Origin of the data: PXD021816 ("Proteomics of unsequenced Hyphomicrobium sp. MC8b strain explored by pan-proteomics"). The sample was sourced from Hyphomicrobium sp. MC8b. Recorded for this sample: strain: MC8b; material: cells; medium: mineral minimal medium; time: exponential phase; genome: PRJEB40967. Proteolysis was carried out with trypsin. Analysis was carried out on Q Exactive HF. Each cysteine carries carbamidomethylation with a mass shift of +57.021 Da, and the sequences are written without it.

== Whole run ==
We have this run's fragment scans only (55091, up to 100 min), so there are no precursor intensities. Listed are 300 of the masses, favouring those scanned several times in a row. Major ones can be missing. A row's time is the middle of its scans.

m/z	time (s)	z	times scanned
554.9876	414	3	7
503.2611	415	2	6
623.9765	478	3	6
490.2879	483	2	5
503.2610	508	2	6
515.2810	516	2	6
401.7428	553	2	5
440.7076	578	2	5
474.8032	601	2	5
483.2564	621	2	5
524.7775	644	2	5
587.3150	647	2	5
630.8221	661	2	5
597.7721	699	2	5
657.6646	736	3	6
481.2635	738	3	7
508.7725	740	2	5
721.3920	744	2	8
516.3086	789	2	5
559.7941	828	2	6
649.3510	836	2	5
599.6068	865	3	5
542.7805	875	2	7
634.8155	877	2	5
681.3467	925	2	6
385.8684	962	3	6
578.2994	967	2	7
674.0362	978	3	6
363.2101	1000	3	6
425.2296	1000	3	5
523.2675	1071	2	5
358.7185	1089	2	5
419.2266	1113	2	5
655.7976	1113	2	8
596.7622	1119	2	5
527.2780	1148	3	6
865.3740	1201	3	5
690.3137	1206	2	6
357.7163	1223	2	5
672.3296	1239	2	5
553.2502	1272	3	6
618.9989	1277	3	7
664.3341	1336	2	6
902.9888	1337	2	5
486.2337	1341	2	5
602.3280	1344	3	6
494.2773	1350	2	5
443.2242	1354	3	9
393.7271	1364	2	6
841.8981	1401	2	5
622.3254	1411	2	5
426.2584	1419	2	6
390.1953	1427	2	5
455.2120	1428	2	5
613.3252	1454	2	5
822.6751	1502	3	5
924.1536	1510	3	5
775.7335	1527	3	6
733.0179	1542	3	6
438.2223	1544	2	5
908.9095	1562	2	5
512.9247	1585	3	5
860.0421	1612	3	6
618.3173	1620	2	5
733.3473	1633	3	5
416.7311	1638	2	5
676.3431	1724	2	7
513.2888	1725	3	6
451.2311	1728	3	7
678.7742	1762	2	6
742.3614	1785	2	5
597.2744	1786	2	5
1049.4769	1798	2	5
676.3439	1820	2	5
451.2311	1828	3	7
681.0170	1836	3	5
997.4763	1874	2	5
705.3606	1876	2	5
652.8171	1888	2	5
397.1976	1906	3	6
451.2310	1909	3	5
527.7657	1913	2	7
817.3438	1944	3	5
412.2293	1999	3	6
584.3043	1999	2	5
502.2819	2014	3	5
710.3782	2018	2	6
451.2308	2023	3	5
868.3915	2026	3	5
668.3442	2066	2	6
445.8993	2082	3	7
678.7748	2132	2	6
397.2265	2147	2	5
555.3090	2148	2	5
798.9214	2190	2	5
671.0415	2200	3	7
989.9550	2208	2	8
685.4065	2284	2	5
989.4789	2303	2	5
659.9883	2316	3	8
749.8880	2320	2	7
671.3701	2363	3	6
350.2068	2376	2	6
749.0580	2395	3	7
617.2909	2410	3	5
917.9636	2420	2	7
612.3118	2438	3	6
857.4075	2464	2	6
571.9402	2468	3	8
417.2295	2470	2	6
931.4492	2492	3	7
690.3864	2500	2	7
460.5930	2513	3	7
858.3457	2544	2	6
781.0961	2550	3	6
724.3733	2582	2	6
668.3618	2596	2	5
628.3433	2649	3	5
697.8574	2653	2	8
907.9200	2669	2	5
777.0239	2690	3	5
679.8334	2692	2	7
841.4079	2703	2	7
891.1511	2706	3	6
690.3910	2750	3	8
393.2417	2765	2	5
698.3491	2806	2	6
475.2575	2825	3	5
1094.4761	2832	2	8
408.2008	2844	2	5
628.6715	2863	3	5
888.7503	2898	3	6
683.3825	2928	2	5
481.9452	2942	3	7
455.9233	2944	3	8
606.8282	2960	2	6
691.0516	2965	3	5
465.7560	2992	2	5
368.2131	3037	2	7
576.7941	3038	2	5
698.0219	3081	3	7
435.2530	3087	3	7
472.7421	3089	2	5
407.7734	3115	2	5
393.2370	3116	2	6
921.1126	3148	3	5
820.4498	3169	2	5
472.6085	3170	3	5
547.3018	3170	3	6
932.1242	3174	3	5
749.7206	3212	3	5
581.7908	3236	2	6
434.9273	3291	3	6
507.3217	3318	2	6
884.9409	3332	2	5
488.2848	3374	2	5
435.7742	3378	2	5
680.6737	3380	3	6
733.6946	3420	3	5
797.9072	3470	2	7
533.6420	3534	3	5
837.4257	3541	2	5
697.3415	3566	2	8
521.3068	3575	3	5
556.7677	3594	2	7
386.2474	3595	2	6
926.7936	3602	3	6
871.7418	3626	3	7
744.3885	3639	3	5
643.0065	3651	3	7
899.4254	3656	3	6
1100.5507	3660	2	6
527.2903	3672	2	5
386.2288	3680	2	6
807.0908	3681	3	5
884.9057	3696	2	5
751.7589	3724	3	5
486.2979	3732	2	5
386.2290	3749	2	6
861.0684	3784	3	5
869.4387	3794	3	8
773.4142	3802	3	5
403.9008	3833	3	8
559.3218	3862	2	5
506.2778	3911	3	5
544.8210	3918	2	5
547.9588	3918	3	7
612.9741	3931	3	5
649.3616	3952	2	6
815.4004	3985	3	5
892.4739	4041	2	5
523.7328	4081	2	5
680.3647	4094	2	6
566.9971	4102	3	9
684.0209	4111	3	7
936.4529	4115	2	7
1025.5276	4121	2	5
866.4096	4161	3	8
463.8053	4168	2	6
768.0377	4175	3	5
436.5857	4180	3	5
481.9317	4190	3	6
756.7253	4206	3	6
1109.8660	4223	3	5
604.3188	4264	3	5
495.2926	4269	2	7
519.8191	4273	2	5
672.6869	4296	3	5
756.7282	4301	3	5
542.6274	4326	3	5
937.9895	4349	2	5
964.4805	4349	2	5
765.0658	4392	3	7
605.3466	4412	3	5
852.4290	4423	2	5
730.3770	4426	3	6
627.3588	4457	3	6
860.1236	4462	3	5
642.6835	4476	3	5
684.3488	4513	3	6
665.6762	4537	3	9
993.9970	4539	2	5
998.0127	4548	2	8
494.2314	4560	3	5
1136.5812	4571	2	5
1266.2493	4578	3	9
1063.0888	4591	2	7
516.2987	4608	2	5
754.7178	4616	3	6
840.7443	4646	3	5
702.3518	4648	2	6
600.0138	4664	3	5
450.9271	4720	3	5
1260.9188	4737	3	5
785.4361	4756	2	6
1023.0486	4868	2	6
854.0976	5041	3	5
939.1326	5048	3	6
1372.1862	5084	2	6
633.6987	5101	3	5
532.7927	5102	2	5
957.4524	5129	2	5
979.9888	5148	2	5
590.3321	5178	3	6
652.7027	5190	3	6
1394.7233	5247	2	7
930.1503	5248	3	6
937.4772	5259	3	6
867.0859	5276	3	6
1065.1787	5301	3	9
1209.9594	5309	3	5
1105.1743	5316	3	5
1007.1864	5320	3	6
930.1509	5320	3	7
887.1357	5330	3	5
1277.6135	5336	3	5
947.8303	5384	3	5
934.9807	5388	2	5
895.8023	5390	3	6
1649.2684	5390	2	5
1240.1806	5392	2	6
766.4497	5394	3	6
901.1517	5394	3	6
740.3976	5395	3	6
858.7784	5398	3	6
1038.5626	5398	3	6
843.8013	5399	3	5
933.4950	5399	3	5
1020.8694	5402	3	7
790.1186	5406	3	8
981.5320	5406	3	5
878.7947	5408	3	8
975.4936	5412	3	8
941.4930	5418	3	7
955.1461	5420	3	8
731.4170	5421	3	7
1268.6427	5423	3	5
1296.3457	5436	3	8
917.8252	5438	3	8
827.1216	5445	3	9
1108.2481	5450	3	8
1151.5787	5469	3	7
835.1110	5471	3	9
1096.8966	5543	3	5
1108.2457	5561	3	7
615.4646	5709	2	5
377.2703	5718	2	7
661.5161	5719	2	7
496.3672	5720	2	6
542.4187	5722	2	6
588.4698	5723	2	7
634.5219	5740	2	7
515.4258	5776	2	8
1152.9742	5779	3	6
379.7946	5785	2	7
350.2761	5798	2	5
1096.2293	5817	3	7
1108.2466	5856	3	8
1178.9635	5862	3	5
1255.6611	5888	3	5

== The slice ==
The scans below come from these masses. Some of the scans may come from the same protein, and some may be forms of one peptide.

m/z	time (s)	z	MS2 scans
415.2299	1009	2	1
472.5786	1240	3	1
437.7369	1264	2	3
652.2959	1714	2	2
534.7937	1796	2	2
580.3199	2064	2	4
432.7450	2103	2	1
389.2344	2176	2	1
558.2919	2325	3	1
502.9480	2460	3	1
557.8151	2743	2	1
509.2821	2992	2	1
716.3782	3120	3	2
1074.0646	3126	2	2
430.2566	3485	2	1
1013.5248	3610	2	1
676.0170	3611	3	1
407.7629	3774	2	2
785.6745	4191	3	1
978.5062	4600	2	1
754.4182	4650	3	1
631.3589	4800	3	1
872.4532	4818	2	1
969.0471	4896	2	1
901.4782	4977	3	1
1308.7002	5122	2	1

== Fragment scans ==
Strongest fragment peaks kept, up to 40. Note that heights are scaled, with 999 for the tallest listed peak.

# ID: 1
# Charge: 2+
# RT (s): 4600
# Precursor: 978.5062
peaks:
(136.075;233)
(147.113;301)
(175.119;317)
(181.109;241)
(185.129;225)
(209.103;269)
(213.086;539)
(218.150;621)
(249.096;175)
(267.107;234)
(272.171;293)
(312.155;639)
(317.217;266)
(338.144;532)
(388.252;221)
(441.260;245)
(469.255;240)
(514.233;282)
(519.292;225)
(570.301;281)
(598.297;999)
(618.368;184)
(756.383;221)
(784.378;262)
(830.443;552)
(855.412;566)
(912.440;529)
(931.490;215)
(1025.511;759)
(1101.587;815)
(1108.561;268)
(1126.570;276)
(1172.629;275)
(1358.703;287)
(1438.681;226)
What each peak is: [(147.113, "y1 +K"), (218.150, "y2 +A"), (317.217, "y3 +V"), (388.252, "y4 +A"), (519.292, "y5 +M"), (618.368, "y6 +V"), (830.443, "y8 +PD"), (931.490, "y9 +T"), (1101.587, "y11 +GI"), (1172.629, "y12 +A"), (1358.703, "y13 +W"), (469.255, "b4"), (598.297, "b5 +E"), (784.378, "b6 +W"), (855.412, "b7 +A"), (912.440, "b8 +G"), (1025.511, "b9 +I"), (1126.570, "b10 +T"), (1108.561, "b10-H2O"), (441.260, "a4"), (570.301, "a5"), (756.383, "a6"), (181.109, "internal-AH-CO"), (209.103, "internal-AH"), (213.086, "internal-PD"), (249.096, "internal-HE-H2O"), (267.107, "internal-HE"), (312.155, "internal-PDV"), (338.144, "internal-AHE"), (514.233, "internal-PDVMA")]
Assignment: LFAHEWAGITPDVMAVAK
ID confidence: high, 99%
Source protein: a variant or close relative of Acetylornithine aminotransferase (argD, A0A1I7MTH4, Hyphomicrobium facile)

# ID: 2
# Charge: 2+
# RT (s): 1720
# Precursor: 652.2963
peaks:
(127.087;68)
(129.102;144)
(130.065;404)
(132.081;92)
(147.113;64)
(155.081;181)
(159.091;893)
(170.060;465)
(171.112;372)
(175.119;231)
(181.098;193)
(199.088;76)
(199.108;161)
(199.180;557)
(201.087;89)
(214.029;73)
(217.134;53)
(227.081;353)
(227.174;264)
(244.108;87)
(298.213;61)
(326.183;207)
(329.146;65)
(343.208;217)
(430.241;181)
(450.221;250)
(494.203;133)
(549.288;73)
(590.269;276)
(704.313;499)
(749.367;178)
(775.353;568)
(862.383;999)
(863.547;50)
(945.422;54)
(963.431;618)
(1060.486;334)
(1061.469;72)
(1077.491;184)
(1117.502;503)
What each peak is: [(175.119, "y1 +R"), (343.208, "y3 +PA"), (430.241, "y4 +S"), (590.269, "y5 +C"), (704.313, "y6 +N"), (775.353, "y7 +A"), (862.383, "y8 +S"), (963.431, "y9 +T"), (1060.486, "y10 +P"), (1117.502, "y11 +G"), (244.108, "b2 +WG"), (326.183, "y3-NH3"), (945.422, "y9-H2O"), (127.087, "internal-GP-CO"), (155.081, "internal-GP"), (171.112, "internal-PT-CO"), (181.098, "internal-PT-H2O"), (199.108, "internal-PT"), (159.091, "Imm-W")]
Assignment: WGPTSANCSPAR
ID confidence: high, 99%
Source protein: Putative NADH dehydrogenase/NAD(P)H nitroreductase HYPDE_41503 (HYPDE_41503, N0BAD3, Hyphomicrobium denitrificans)

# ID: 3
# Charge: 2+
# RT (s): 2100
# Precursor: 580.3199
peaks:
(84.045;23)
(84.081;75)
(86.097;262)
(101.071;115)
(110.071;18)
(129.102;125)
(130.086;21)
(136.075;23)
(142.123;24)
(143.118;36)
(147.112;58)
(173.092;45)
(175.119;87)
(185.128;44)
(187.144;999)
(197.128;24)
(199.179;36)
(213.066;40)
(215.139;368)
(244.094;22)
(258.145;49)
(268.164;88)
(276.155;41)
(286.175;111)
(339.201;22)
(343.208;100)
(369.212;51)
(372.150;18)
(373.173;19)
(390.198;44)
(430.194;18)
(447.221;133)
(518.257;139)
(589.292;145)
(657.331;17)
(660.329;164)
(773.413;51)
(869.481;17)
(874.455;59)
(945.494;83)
What each peak is: [(147.112, "y1 +K"), (276.155, "y2 +E"), (390.198, "y3 +N"), (447.221, "y4 +G"), (518.257, "y5 +A"), (589.292, "y6 +A"), (660.329, "y7 +A"), (773.413, "y8 +L"), (874.455, "y9 +T"), (945.494, "y10 +A"), (215.139, "b2 +TL"), (286.175, "b3 +A"), (129.102, "y1-H2O"), (130.086, "y1-NH3"), (258.145, "y2-H2O"), (373.173, "y3-NH3"), (430.194, "y4-NH3"), (197.128, "b2-H2O"), (268.164, "b3-H2O"), (369.212, "b4-H2O"), (187.144, "a2"), (173.092, "internal-AT"), (185.128, "internal-LA"), (244.094, "internal-NE"), (372.150, "internal-AGNE"), (84.045, "Imm-E-H2O"), (84.081, "Imm-K-NH3"), (86.097, "Imm-L/I")]
Assignment: TLATLAAAGNEK
ID confidence: high, 99%
Source protein: Acetylornithine aminotransferase (argD, A0A1I7MTH4, Hyphomicrobium facile)

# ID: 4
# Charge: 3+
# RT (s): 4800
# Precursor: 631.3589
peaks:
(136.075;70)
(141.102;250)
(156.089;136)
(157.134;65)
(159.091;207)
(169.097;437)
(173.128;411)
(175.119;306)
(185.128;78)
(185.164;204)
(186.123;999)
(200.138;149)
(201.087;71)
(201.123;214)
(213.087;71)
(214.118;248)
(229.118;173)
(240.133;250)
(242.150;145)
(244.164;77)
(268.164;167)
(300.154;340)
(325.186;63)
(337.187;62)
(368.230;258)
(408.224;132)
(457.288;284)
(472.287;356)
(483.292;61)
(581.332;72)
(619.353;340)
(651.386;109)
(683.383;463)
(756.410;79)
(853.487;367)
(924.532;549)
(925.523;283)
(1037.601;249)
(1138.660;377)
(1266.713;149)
What each peak is: -
Assignment: not identified

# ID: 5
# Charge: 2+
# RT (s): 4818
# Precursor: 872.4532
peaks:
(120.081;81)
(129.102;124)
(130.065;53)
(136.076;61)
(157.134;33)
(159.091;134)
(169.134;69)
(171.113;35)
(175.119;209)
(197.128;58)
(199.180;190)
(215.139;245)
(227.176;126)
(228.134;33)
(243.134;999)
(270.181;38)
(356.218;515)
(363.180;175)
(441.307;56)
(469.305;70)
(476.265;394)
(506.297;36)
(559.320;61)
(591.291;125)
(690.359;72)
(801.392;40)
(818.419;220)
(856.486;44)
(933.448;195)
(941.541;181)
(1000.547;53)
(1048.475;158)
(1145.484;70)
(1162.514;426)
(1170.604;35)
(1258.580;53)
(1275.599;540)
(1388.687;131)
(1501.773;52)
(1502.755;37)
What each peak is: [(175.119, "y1 +R"), (363.180, "y3 +GM"), (476.265, "y4 +I"), (591.291, "y5 +D"), (690.359, "y6 +V"), (818.419, "y7 +Q"), (933.448, "y8 +D"), (1048.475, "y9 +D"), (1162.514, "y10 +N"), (1275.599, "y11 +L"), (1388.687, "y12 +I"), (1501.773, "y13 +L"), (243.134, "b2 +VE[Methyl]"), (356.218, "b3 +L"), (469.305, "b4 +I"), (801.392, "y7-NH3"), (1145.484, "y10-NH3"), (1258.580, "y11-NH3"), (215.139, "a2"), (441.307, "a4"), (171.113, "internal-IG"), (199.180, "internal-LI-CO"), (227.176, "internal-LI"), (228.134, "internal-LN")]
Assignment: VE[Methyl]LILNDDQVDIGMR
ID confidence: fairly high, 90%
Source protein: DNA-binding transcriptional regulator, LysR family (SAMN04488557_3368, A0A1I7NT43, Hyphomicrobium facile)

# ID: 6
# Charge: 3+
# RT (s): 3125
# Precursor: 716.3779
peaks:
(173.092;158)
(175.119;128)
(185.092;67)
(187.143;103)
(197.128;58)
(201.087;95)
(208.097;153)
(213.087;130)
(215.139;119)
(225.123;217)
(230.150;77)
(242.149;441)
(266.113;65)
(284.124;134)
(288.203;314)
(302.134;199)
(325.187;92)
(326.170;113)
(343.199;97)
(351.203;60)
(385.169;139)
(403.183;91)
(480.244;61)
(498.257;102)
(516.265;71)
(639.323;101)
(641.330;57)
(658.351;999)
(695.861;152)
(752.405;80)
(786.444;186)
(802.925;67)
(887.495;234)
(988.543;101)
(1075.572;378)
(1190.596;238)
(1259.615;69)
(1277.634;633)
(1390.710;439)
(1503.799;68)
What each peak is: -
Assignment: none found

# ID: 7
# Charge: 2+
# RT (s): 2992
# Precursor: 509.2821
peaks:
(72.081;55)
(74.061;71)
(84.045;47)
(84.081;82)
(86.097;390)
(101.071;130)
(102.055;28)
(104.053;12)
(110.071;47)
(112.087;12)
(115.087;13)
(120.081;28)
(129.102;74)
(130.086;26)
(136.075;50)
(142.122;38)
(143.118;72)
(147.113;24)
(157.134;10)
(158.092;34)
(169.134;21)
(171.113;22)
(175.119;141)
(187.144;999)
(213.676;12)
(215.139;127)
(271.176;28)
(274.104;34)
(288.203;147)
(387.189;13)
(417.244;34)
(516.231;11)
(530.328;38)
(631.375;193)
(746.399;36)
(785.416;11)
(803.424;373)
What each peak is: [(147.113, "y1 +K"), (417.244, "y5"), (803.424, "y9"), (215.139, "b2 +TL"), (129.102, "y1-H2O"), (130.086, "y1-NH3"), (785.416, "y9-H2O"), (74.061, "a1"), (187.144, "a2"), (143.118, "internal-AV-CO"), (171.113, "internal-AV"), (387.189, "internal-SEAV"), (72.081, "Imm-V"), (84.045, "Imm-E-H2O"), (84.081, "Imm-K-NH3"), (86.097, "Imm-L/I"), (102.055, "Imm-E")]
Assignment: TLSEAVAAGAK
ID confidence: low, 50%
Runners-up: none of these (low, 50%)

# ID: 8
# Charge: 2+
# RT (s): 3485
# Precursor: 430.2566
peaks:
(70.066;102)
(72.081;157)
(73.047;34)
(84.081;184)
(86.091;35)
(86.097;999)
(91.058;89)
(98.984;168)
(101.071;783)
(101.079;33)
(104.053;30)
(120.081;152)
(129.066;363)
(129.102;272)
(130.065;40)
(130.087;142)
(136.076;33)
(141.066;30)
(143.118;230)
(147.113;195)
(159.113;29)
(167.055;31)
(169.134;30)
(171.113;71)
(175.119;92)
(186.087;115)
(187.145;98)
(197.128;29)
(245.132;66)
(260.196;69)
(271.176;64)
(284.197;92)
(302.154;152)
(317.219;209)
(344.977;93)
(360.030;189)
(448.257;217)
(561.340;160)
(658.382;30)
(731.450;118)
What each peak is: [(147.113, "y1 +K"), (260.196, "y2 +L"), (317.219, "y3 +G"), (448.257, "y4 +M"), (561.340, "y5 +L"), (731.450, "y7 +GL"), (129.066, "b2 +GA"), (186.087, "b3 +G"), (129.102, "y1-H2O"), (130.087, "y1-NH3"), (101.071, "a2"), (143.118, "internal-GL-CO"), (171.113, "internal-GL"), (245.132, "internal-LM"), (284.197, "internal-GLL"), (302.154, "internal-LMG"), (84.081, "Imm-K-NH3"), (86.097, "Imm-L/I"), (104.053, "Imm-M")]
Assignment: GAGLLMGLK
ID confidence: high, 99%
Source protein: Acetylornithine aminotransferase (argD, A0A1I7MTH4, Hyphomicrobium facile)

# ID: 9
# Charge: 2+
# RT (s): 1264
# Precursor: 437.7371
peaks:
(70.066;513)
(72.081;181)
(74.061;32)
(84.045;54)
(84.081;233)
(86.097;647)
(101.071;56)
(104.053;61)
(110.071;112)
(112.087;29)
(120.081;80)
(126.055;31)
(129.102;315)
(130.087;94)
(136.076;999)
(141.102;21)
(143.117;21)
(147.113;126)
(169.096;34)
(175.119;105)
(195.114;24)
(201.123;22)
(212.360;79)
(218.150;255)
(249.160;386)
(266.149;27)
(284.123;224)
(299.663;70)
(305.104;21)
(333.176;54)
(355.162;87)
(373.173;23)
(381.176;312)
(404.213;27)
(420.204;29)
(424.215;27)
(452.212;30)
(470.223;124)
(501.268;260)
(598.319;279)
What each peak is: [(147.113, "y1 +K"), (218.150, "y2 +A"), (333.176, "y3 +D"), (404.213, "y4 +A"), (501.268, "y5 +P"), (598.319, "y6 +P"), (299.663, "y6^2"), (129.102, "y1-H2O"), (130.087, "y1-NH3"), (201.123, "y2-NH3"), (249.160, "a2"), (141.102, "internal-PA-CO"), (169.096, "internal-PA"), (195.114, "internal-PP"), (266.149, "internal-PPA"), (284.123, "internal-PAD"), (355.162, "internal-PADA"), (381.176, "internal-PPAD"), (452.212, "internal-PPADA"), (70.066, "Imm-P"), (84.081, "Imm-K-NH3"), (86.097, "Imm-L/I"), (136.076, "Imm-Y")]
Assignment: LYPPADAK
ID confidence: high, 99%
Source protein: Putative NADH dehydrogenase/NAD(P)H nitroreductase HYPDE_41503 (HYPDE_41503, N0BAD3, Hyphomicrobium denitrificans)

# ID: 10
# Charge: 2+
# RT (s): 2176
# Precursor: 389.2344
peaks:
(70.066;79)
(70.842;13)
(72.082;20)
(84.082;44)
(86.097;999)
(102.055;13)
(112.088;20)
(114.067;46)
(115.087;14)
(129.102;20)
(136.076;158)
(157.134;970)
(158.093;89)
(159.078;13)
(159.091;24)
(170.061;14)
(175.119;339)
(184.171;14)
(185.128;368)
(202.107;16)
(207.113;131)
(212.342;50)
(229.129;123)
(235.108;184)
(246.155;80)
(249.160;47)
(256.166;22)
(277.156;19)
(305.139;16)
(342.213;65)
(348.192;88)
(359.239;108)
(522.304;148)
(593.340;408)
What each peak is: -
Assignment: unidentified

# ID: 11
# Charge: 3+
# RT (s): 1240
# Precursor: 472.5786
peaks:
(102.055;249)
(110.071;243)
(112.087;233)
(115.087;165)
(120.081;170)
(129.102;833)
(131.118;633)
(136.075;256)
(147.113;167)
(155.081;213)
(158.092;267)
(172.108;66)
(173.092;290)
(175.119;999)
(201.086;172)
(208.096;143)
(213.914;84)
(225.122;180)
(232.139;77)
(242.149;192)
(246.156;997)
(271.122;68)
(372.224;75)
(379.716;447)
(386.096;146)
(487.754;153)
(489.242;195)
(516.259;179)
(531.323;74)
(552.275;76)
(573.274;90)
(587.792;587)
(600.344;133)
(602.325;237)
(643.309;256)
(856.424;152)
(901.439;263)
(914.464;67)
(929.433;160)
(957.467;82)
What each peak is: [(175.119, "y1 +R"), (246.156, "y2 +A"), (489.242, "y4 +NE"), (602.325, "y5 +L"), (379.716, "y6^2 +R"), (487.754, "y8^2 +TD"), (552.275, "y9^2 +E"), (587.792, "y10^2 +A"), (242.149, "b2 +LQ"), (158.092, "y1-NH3"), (856.424, "y7-NH3"), (957.467, "y8-NH3"), (643.309, "y11-NH3^2"), (225.122, "b2-NH3"), (173.092, "internal-AE-CO"), (201.086, "internal-AE"), (102.055, "Imm-E"), (112.087, "Imm-R-NH3")]
Assignment: LQAETDRLNEAR
ID confidence: high, 99%
Source protein: Septal ring factor EnvC, activator of murein hydrolases AmiA and AmiB (SAMN04488557_3627, A0A1I7NUE8, Hyphomicrobium facile)

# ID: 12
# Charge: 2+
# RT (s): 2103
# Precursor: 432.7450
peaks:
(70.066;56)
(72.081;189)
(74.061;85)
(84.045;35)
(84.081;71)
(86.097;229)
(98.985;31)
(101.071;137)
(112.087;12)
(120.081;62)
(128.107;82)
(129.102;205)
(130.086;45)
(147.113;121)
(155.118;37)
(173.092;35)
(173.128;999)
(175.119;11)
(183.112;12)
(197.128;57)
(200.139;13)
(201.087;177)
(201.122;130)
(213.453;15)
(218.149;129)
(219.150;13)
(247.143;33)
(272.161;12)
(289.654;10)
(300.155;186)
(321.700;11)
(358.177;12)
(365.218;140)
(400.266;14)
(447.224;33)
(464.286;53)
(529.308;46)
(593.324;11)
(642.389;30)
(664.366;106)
What each peak is: [(147.113, "y1 +K"), (218.149, "y2 +A"), (365.218, "y3 +F"), (464.286, "y4 +V"), (593.324, "y5 +E"), (664.366, "y6 +A"), (201.122, "b2 +TV"), (272.161, "b3 +A"), (129.102, "y1-H2O"), (130.086, "y1-NH3"), (200.139, "y2-H2O"), (183.112, "b2-H2O"), (74.061, "a1"), (173.128, "a2"), (173.092, "internal-AE-CO"), (201.087, "internal-AE"), (219.150, "internal-VF-CO"), (247.143, "internal-VF"), (300.155, "internal-VAE"), (447.224, "internal-AEVF"), (72.081, "Imm-V"), (84.045, "Imm-E-H2O"), (84.081, "Imm-K-NH3"), (120.081, "Imm-F")]
Assignment: TVAEVFAK
ID confidence: high, 99%
Source protein: DNA-binding transcriptional regulator, LysR family (SAMN04488557_3368, A0A1I7NT43, Hyphomicrobium facile)

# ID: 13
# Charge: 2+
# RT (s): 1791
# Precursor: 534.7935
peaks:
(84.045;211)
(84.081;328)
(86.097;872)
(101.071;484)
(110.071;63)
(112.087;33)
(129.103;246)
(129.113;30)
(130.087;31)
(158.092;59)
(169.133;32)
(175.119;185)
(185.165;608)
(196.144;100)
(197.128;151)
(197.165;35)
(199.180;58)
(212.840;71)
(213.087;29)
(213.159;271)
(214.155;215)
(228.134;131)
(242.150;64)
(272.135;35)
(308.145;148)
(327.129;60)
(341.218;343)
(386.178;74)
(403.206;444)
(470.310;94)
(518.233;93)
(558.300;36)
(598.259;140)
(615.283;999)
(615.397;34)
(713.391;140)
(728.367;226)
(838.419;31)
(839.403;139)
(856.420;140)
What each peak is: [(175.119, "y1 +R"), (403.206, "y3 +NN"), (518.233, "y4 +D"), (615.283, "y5 +P"), (308.145, "y5^2"), (728.367, "y6 +I"), (856.420, "y7 +Q"), (213.159, "b2 +LV"), (341.218, "b3 +Q"), (158.092, "y1-NH3"), (272.135, "y2-NH3"), (386.178, "y3-NH3"), (598.259, "y5-NH3"), (838.419, "y7-H2O"), (839.403, "y7-NH3"), (185.165, "a2"), (213.087, "internal-PD"), (214.155, "internal-QI-CO"), (228.134, "internal-VQ"), (242.150, "internal-QI"), (327.129, "internal-PDN"), (84.045, "Imm-Q-NH3"), (86.097, "Imm-L/I"), (101.071, "Imm-Q"), (112.087, "Imm-R-NH3"), (129.113, "Imm-R")]
Assignment: LVQIPDNNR
ID confidence: high, 99%
Source protein: Membrane protein involved in aromatic hydrocarbon degradation (HYPDE_30013, N0B601, Hyphomicrobium denitrificans)

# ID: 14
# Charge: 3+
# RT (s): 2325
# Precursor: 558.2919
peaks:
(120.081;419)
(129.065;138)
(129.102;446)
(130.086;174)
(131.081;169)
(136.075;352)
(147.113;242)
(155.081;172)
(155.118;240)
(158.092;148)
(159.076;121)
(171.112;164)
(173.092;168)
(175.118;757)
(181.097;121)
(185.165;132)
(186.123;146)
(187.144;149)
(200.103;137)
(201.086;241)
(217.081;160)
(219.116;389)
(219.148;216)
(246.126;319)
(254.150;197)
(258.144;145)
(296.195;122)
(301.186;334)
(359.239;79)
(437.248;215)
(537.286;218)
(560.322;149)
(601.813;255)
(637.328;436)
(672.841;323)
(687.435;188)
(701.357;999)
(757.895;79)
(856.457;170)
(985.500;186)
What each peak is: [(175.118, "y1 +R"), (359.239, "y3 +IA"), (437.248, "y8^2"), (537.286, "y10^2 +AE"), (601.813, "y11^2 +E"), (637.328, "y12^2 +A"), (672.841, "y13^2 +A"), (701.357, "y14^2 +G"), (757.895, "y15^2 +L"), (159.076, "b2 +GT"), (158.092, "y1-NH3"), (856.457, "y8-NH3"), (985.500, "y9-NH3"), (254.150, "b3-H2O"), (131.081, "a2"), (129.065, "internal-GA"), (171.112, "internal-LG"), (173.092, "internal-AE-CO"), (200.103, "internal-GAA"), (201.086, "internal-AE"), (217.081, "internal-ES")]
Assignment: GTLGAAEAESARAEIAR
ID confidence: high, 99%
Source protein: Cytochrome c-type biogenesis protein CcmH (SAMN04488557_4203, A0A1I7NWY6, Hyphomicrobium facile)

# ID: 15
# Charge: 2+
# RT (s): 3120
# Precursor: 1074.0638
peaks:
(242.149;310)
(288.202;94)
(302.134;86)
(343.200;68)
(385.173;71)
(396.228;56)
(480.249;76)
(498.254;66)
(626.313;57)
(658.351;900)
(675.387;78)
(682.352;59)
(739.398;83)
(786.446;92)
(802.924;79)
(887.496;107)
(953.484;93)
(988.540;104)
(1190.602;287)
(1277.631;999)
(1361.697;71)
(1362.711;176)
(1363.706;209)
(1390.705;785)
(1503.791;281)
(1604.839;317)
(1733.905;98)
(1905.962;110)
What each peak is: -
Assignment: not identified

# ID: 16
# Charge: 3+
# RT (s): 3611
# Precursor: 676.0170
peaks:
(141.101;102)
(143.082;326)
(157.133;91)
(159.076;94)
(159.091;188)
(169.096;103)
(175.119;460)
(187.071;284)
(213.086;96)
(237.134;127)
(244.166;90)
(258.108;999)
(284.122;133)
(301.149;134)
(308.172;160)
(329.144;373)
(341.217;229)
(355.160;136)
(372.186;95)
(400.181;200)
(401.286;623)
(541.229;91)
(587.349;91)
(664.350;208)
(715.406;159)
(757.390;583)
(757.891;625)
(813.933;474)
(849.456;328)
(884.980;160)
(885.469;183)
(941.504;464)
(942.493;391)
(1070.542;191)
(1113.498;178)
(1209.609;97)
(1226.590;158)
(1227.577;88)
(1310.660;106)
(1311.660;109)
What each peak is: [(175.119, "y1 +R"), (401.286, "y3 +LI"), (587.349, "y5 +AD"), (715.406, "y6 +Q"), (941.504, "y8 +PE"), (1070.542, "y9 +E"), (664.350, "y11^2 +TR"), (757.390, "y12^2 +W"), (813.933, "y13^2 +I"), (849.456, "y14^2 +A"), (143.082, "b2 +AA"), (258.108, "b3 +D"), (329.144, "b4 +A"), (400.181, "b5 +A"), (1209.609, "y10-NH3"), (1310.660, "y11-NH3"), (301.149, "a4"), (372.186, "a5"), (159.076, "internal-AD-CO"), (187.071, "internal-AD"), (355.160, "internal-PEQ"), (159.091, "Imm-W"), (757.891, "y12^2+i"), (1311.660, "y11-NH3+i")]
Assignment: AADAAIWTREPEQADLIR
ID confidence: high, 99%
Source protein: DNA-binding transcriptional regulator, LysR family (SAMN04488557_3368, A0A1I7NT43, Hyphomicrobium facile)

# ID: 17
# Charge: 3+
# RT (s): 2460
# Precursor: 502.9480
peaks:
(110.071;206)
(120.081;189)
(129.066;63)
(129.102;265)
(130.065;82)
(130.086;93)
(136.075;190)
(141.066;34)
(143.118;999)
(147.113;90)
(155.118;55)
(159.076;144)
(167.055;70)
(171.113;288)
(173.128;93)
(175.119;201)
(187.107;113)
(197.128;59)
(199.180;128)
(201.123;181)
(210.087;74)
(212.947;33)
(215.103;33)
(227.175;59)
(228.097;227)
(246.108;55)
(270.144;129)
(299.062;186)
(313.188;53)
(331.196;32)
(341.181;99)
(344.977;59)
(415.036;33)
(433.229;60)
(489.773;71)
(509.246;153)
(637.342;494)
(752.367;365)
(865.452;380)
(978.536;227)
What each peak is: -
Assignment: not identified

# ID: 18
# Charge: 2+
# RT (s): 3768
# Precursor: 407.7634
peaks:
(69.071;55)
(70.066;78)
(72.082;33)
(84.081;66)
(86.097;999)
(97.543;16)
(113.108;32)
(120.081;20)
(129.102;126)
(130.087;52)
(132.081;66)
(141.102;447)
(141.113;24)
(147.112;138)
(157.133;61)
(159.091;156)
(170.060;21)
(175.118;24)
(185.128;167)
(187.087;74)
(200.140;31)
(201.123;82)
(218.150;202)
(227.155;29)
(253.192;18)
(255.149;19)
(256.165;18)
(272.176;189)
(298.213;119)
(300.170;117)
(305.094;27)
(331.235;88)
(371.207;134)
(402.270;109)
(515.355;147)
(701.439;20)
What each peak is: [(147.112, "y1 +K"), (218.150, "y2 +A"), (331.235, "y3 +L"), (402.270, "y4 +A"), (515.355, "y5 +L"), (701.439, "y6 +W"), (300.170, "b2 +IW"), (129.102, "y1-H2O"), (130.087, "y1-NH3"), (200.140, "y2-H2O"), (201.123, "y2-NH3"), (272.176, "a2"), (157.133, "internal-LA-CO"), (185.128, "internal-LA"), (256.165, "internal-ALA"), (298.213, "internal-LAL"), (371.207, "internal-WLA"), (84.081, "Imm-K-NH3"), (86.097, "Imm-L/I"), (159.091, "Imm-W")]
Assignment: IWLALAK
ID confidence: high, 99%
Source protein: Cytochrome c-type biogenesis protein CcmH (SAMN04488557_4203, A0A1I7NWY6, Hyphomicrobium facile)

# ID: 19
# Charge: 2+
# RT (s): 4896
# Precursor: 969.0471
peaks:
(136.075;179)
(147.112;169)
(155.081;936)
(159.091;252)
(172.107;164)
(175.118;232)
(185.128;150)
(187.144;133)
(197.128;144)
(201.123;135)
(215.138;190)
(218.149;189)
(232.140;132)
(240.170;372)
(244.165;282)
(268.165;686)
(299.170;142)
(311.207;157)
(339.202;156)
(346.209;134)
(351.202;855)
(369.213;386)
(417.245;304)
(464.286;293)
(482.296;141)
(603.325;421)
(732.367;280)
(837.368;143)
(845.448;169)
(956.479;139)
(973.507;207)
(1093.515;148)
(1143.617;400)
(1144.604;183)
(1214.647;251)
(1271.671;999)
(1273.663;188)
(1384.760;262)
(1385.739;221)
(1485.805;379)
What each peak is: -
Assignment: unknown

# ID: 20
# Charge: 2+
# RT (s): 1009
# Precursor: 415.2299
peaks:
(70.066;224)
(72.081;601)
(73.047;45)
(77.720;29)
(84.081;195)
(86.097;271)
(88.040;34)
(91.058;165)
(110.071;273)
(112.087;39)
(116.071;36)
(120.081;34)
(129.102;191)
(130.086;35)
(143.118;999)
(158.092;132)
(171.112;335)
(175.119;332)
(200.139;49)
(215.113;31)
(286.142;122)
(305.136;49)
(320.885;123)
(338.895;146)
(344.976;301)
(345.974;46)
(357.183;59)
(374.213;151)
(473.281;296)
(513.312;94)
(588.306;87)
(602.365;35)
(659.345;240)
What each peak is: [(175.119, "y1 +R"), (374.213, "y4 +AAG"), (473.281, "y5 +V"), (588.306, "y6 +D"), (659.345, "y7 +A"), (171.112, "b2 +AV"), (158.092, "y1-NH3"), (215.113, "y2-NH3"), (286.142, "y6-NH3^2"), (143.118, "a2"), (72.081, "Imm-V"), (88.040, "Imm-D"), (112.087, "Imm-R-NH3")]
Assignment: AVADVAAGR
ID confidence: high, 99%
Source protein: 4-hydroxythreonine-4-phosphate dehydrogenase (pdxA, A0A1I7NWC8, Hyphomicrobium facile)

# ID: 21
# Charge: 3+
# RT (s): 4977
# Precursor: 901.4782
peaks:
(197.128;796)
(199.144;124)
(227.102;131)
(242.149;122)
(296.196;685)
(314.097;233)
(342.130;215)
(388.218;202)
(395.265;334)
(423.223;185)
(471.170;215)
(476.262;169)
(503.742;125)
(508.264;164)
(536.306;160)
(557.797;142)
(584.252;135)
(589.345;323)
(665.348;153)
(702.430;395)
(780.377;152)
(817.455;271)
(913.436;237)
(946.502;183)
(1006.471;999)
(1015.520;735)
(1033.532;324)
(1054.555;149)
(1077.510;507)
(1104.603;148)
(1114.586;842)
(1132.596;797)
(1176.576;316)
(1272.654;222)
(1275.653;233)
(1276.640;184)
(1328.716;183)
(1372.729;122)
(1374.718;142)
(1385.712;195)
What each peak is: [(423.223, "y3 +FEK"), (536.306, "y4 +L"), (1374.718, "y12"), (476.262, "b5"), (589.345, "b6 +L"), (702.430, "b7 +I"), (817.455, "b8 +D"), (946.502, "b9 +E"), (1033.532, "b10 +S"), (1132.596, "b11 +V"), (1328.716, "b13 +PV"), (1015.520, "b10-H2O"), (508.264, "b10-H2O^2"), (1114.586, "b11-H2O"), (557.797, "b11-H2O^2"), (1104.603, "a11"), (197.128, "internal-VP"), (199.144, "internal-VV"), (227.102, "internal-PE"), (296.196, "internal-VPV"), (342.130, "internal-PED"), (395.265, "internal-PIAL")]
Assignment: HGPIALIDESVPVIVVAPEDDLFEK
ID confidence: fairly high, 90%
Source protein: a variant or close relative of Glutamine--fructose-6-phosphate aminotransferase [isomerizing] (glmS, A0A1I7NV28, Hyphomicrobium facile)

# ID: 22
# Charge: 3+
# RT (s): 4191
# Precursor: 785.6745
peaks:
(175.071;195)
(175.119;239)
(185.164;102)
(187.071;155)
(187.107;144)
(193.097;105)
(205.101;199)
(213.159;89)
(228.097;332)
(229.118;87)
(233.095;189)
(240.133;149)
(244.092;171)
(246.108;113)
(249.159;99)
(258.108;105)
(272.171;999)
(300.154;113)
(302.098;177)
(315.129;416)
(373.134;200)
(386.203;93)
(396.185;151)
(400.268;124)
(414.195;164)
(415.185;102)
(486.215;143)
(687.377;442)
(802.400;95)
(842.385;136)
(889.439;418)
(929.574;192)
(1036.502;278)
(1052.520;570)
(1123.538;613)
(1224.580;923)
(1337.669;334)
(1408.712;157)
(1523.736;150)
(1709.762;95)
What each peak is: -
Assignment: unknown

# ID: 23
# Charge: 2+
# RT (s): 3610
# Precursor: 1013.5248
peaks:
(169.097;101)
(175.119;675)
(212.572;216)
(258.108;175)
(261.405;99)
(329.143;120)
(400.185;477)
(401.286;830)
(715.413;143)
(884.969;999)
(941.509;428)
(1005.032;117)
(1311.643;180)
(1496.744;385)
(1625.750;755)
Same neutral mass as scan 16, in a different charge state and at about the same time. Shared peaks include that scan's b3, b4, b5, y1, y3, y6 and y8.
What each peak is: [(175.119, "y1 +R"), (401.286, "y3 +LI"), (715.413, "y6 +QAD"), (941.509, "y8 +PE"), (884.969, "y15^2"), (258.108, "b3 +AAD"), (329.143, "b4 +A"), (400.185, "b5 +A"), (1311.643, "b12"), (1625.750, "b15 +QAD"), (1496.744, "y12-NH3")]
Assignment: AADAAIWTREPEQADLIR
ID confidence: fairly high, 90%
Source protein: DNA-binding transcriptional regulator, LysR family (SAMN04488557_3368, A0A1I7NT43, Hyphomicrobium facile)

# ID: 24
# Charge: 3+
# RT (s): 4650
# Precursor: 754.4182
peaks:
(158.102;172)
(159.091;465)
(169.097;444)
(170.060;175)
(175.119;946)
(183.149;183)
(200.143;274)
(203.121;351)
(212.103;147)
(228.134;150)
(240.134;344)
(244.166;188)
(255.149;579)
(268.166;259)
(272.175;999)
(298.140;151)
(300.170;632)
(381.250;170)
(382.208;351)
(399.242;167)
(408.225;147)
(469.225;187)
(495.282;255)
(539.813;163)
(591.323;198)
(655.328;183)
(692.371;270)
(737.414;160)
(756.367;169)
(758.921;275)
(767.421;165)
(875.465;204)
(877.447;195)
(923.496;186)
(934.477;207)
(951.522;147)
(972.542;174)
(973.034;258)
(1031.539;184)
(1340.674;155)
What each peak is: [(175.119, "y1 +R"), (539.813, "y8^2"), (767.421, "y13^2"), (875.465, "y15^2 +TD"), (300.170, "b2 +WL"), (399.242, "b3 +V"), (758.921, "y13-NH3^2"), (923.496, "y16-NH3^2"), (972.542, "y17-H2O^2"), (973.034, "y17-NH3^2"), (272.175, "a2"), (228.134, "internal-GLG"), (159.091, "Imm-W")]
Assignment: WLVLTDGLGLDREYVISRR
ID confidence: fairly high, 90%

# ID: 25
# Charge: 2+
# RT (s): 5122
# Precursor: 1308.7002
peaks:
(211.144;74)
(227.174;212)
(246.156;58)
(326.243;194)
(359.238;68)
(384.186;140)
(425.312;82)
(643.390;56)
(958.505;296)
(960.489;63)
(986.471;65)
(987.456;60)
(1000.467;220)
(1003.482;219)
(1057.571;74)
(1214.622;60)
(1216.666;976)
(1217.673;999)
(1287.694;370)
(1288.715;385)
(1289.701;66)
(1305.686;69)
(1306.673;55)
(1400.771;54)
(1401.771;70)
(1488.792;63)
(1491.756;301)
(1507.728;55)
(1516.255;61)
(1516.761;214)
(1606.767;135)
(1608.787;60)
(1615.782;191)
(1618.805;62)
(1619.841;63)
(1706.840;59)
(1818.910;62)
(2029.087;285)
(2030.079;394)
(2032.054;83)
What each peak is: [(246.156, "y2 +AR"), (359.238, "y3 +L"), (1216.666, "y12"), (1287.694, "y13 +A"), (1400.771, "y14 +I"), (227.174, "b2 +LI"), (326.243, "b3 +V"), (425.312, "b4 +V"), (1214.622, "b11"), (1217.673, "y12+i"), (1401.771, "y14+i")]
Assignment: LIVVLNDNDMSIAPPTGALSAYLAR isolated at M+2
ID confidence: medium, 75%
Runners-up: LIVVLN[Deamidated]DNDMSIAPPTGALSAYLAR isolated at M+1 (very low, 5%); LIVVLNDN[Deamidated]DMSIAPPTGALSAYLAR isolated at M+1 (very low, 5%)
Source protein: 1-deoxy-D-xylulose-5-phosphate synthase (dxs, A0A1I7NGN6, Hyphomicrobium facile)

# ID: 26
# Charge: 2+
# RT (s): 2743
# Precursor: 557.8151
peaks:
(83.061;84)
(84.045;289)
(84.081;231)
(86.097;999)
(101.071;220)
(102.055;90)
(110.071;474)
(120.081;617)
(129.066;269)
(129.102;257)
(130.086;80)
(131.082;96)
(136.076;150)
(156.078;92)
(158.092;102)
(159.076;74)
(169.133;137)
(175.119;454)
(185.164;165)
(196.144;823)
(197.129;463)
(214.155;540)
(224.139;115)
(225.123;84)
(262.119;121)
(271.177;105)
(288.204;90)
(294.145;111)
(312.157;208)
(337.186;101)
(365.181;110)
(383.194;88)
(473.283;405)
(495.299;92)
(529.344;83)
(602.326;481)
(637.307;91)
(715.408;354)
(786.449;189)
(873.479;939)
What each peak is: [(175.119, "y1 +R"), (288.204, "y2 +L"), (473.283, "y4 +AN"), (602.326, "y5 +E"), (715.408, "y6 +L"), (786.449, "y7 +A"), (873.479, "y8 +S"), (158.092, "y1-NH3"), (271.177, "y2-NH3"), (224.139, "b2-H2O"), (225.123, "b2-NH3"), (312.157, "b3-NH3"), (383.194, "b4-NH3"), (101.071, "a1"), (214.155, "a2"), (131.082, "internal-SA-CO"), (159.076, "internal-SA"), (84.045, "Imm-E-H2O"), (86.097, "Imm-L/I"), (102.055, "Imm-E")]
Assignment: QISALEANLR
ID confidence: high, 99%
Source protein: DNA-binding transcriptional regulator, LysR family (SAMN04488557_3368, A0A1I7NT43, Hyphomicrobium facile)

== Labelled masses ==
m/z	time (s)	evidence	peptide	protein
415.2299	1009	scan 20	AVADVAAGR	pdxA
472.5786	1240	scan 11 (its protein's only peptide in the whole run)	LQAETDRLNEAR	Septal ring factor EnvC, activator of murein hydrolases AmiA and AmiB (A0A1I7NUE8) (rests on one peptide)
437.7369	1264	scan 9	LYPPADAK	Putative NADH dehydrogenase/NAD(P)H nitroreductase HYPDE_41503 (N0BAD3)
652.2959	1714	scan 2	WGPTSANCSPAR	Putative NADH dehydrogenase/NAD(P)H nitroreductase HYPDE_41503 (N0BAD3)
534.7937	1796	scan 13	LVQIPDNNR	Membrane protein involved in aromatic hydrocarbon degradation (N0B601)
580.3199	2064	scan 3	TLATLAAAGNEK	argD
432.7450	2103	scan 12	TVAEVFAK	DNA-binding transcriptional regulator, LysR family (A0A1I7NT43)
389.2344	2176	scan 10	not assigned	-
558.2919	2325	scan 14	GTLGAAEAESARAEIAR	Cytochrome c-type biogenesis protein CcmH (A0A1I7NWY6)
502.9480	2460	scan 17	not assigned	-
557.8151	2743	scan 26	QISALEANLR	DNA-binding transcriptional regulator, LysR family (A0A1I7NT43)
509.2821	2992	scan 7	TLSEAVAAGAK (uncertain)	-
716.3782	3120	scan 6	not assigned	-
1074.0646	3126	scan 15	not assigned	-
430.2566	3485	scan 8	GAGLLMGLK	argD
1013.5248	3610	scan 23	AADAAIWTREPEQADLIR	DNA-binding transcriptional regulator, LysR family (A0A1I7NT43)
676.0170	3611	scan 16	AADAAIWTREPEQADLIR	DNA-binding transcriptional regulator, LysR family (A0A1I7NT43)
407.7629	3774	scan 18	IWLALAK	Cytochrome c-type biogenesis protein CcmH (A0A1I7NWY6)
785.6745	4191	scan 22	not assigned	-
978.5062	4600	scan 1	LFAHEWAGITPDVMAVAK	a variant or close relative of argD
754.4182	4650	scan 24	WLVLTDGLGLDREYVISRR	-
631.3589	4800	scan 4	not assigned	-
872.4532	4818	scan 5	VE[Methyl]LILNDDQVDIGMR	DNA-binding transcriptional regulator, LysR family (A0A1I7NT43)
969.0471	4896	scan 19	not assigned	-
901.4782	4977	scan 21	HGPIALIDESVPVIVVAPEDDLFEK	a variant or close relative of glmS
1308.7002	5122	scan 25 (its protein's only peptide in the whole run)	LIVVLNDNDMSIAPPTGALSAYLAR isolated at M+2 (uncertain)	dxs (rests on one peptide)

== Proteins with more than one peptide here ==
- Scans 1, 3 and 8: 3 peptides of Acetylornithine aminotransferase (argD, A0A1I7MTH4, Hyphomicrobium facile) or of its close relatives.
- Scans 2 and 9: 2 peptides of Putative NADH dehydrogenase/NAD(P)H nitroreductase HYPDE_41503 (HYPDE_41503, N0BAD3, Hyphomicrobium denitrificans). These scans cover residues 42-53 and 100-107 of its 196 residues.
- Scans 5, 12, 16, 23 and 26: 4 peptides of DNA-binding transcriptional regulator, LysR family (SAMN04488557_3368, A0A1I7NT43, Hyphomicrobium facile). These scans cover residues 35-44, 67-74 and 122-154 of its 297 residues.
- Scans 14 and 18: 2 peptides of Cytochrome c-type biogenesis protein CcmH (SAMN04488557_4203, A0A1I7NWY6, Hyphomicrobium facile). These scans cover residues 54-70 and 234-240 of its 396 residues.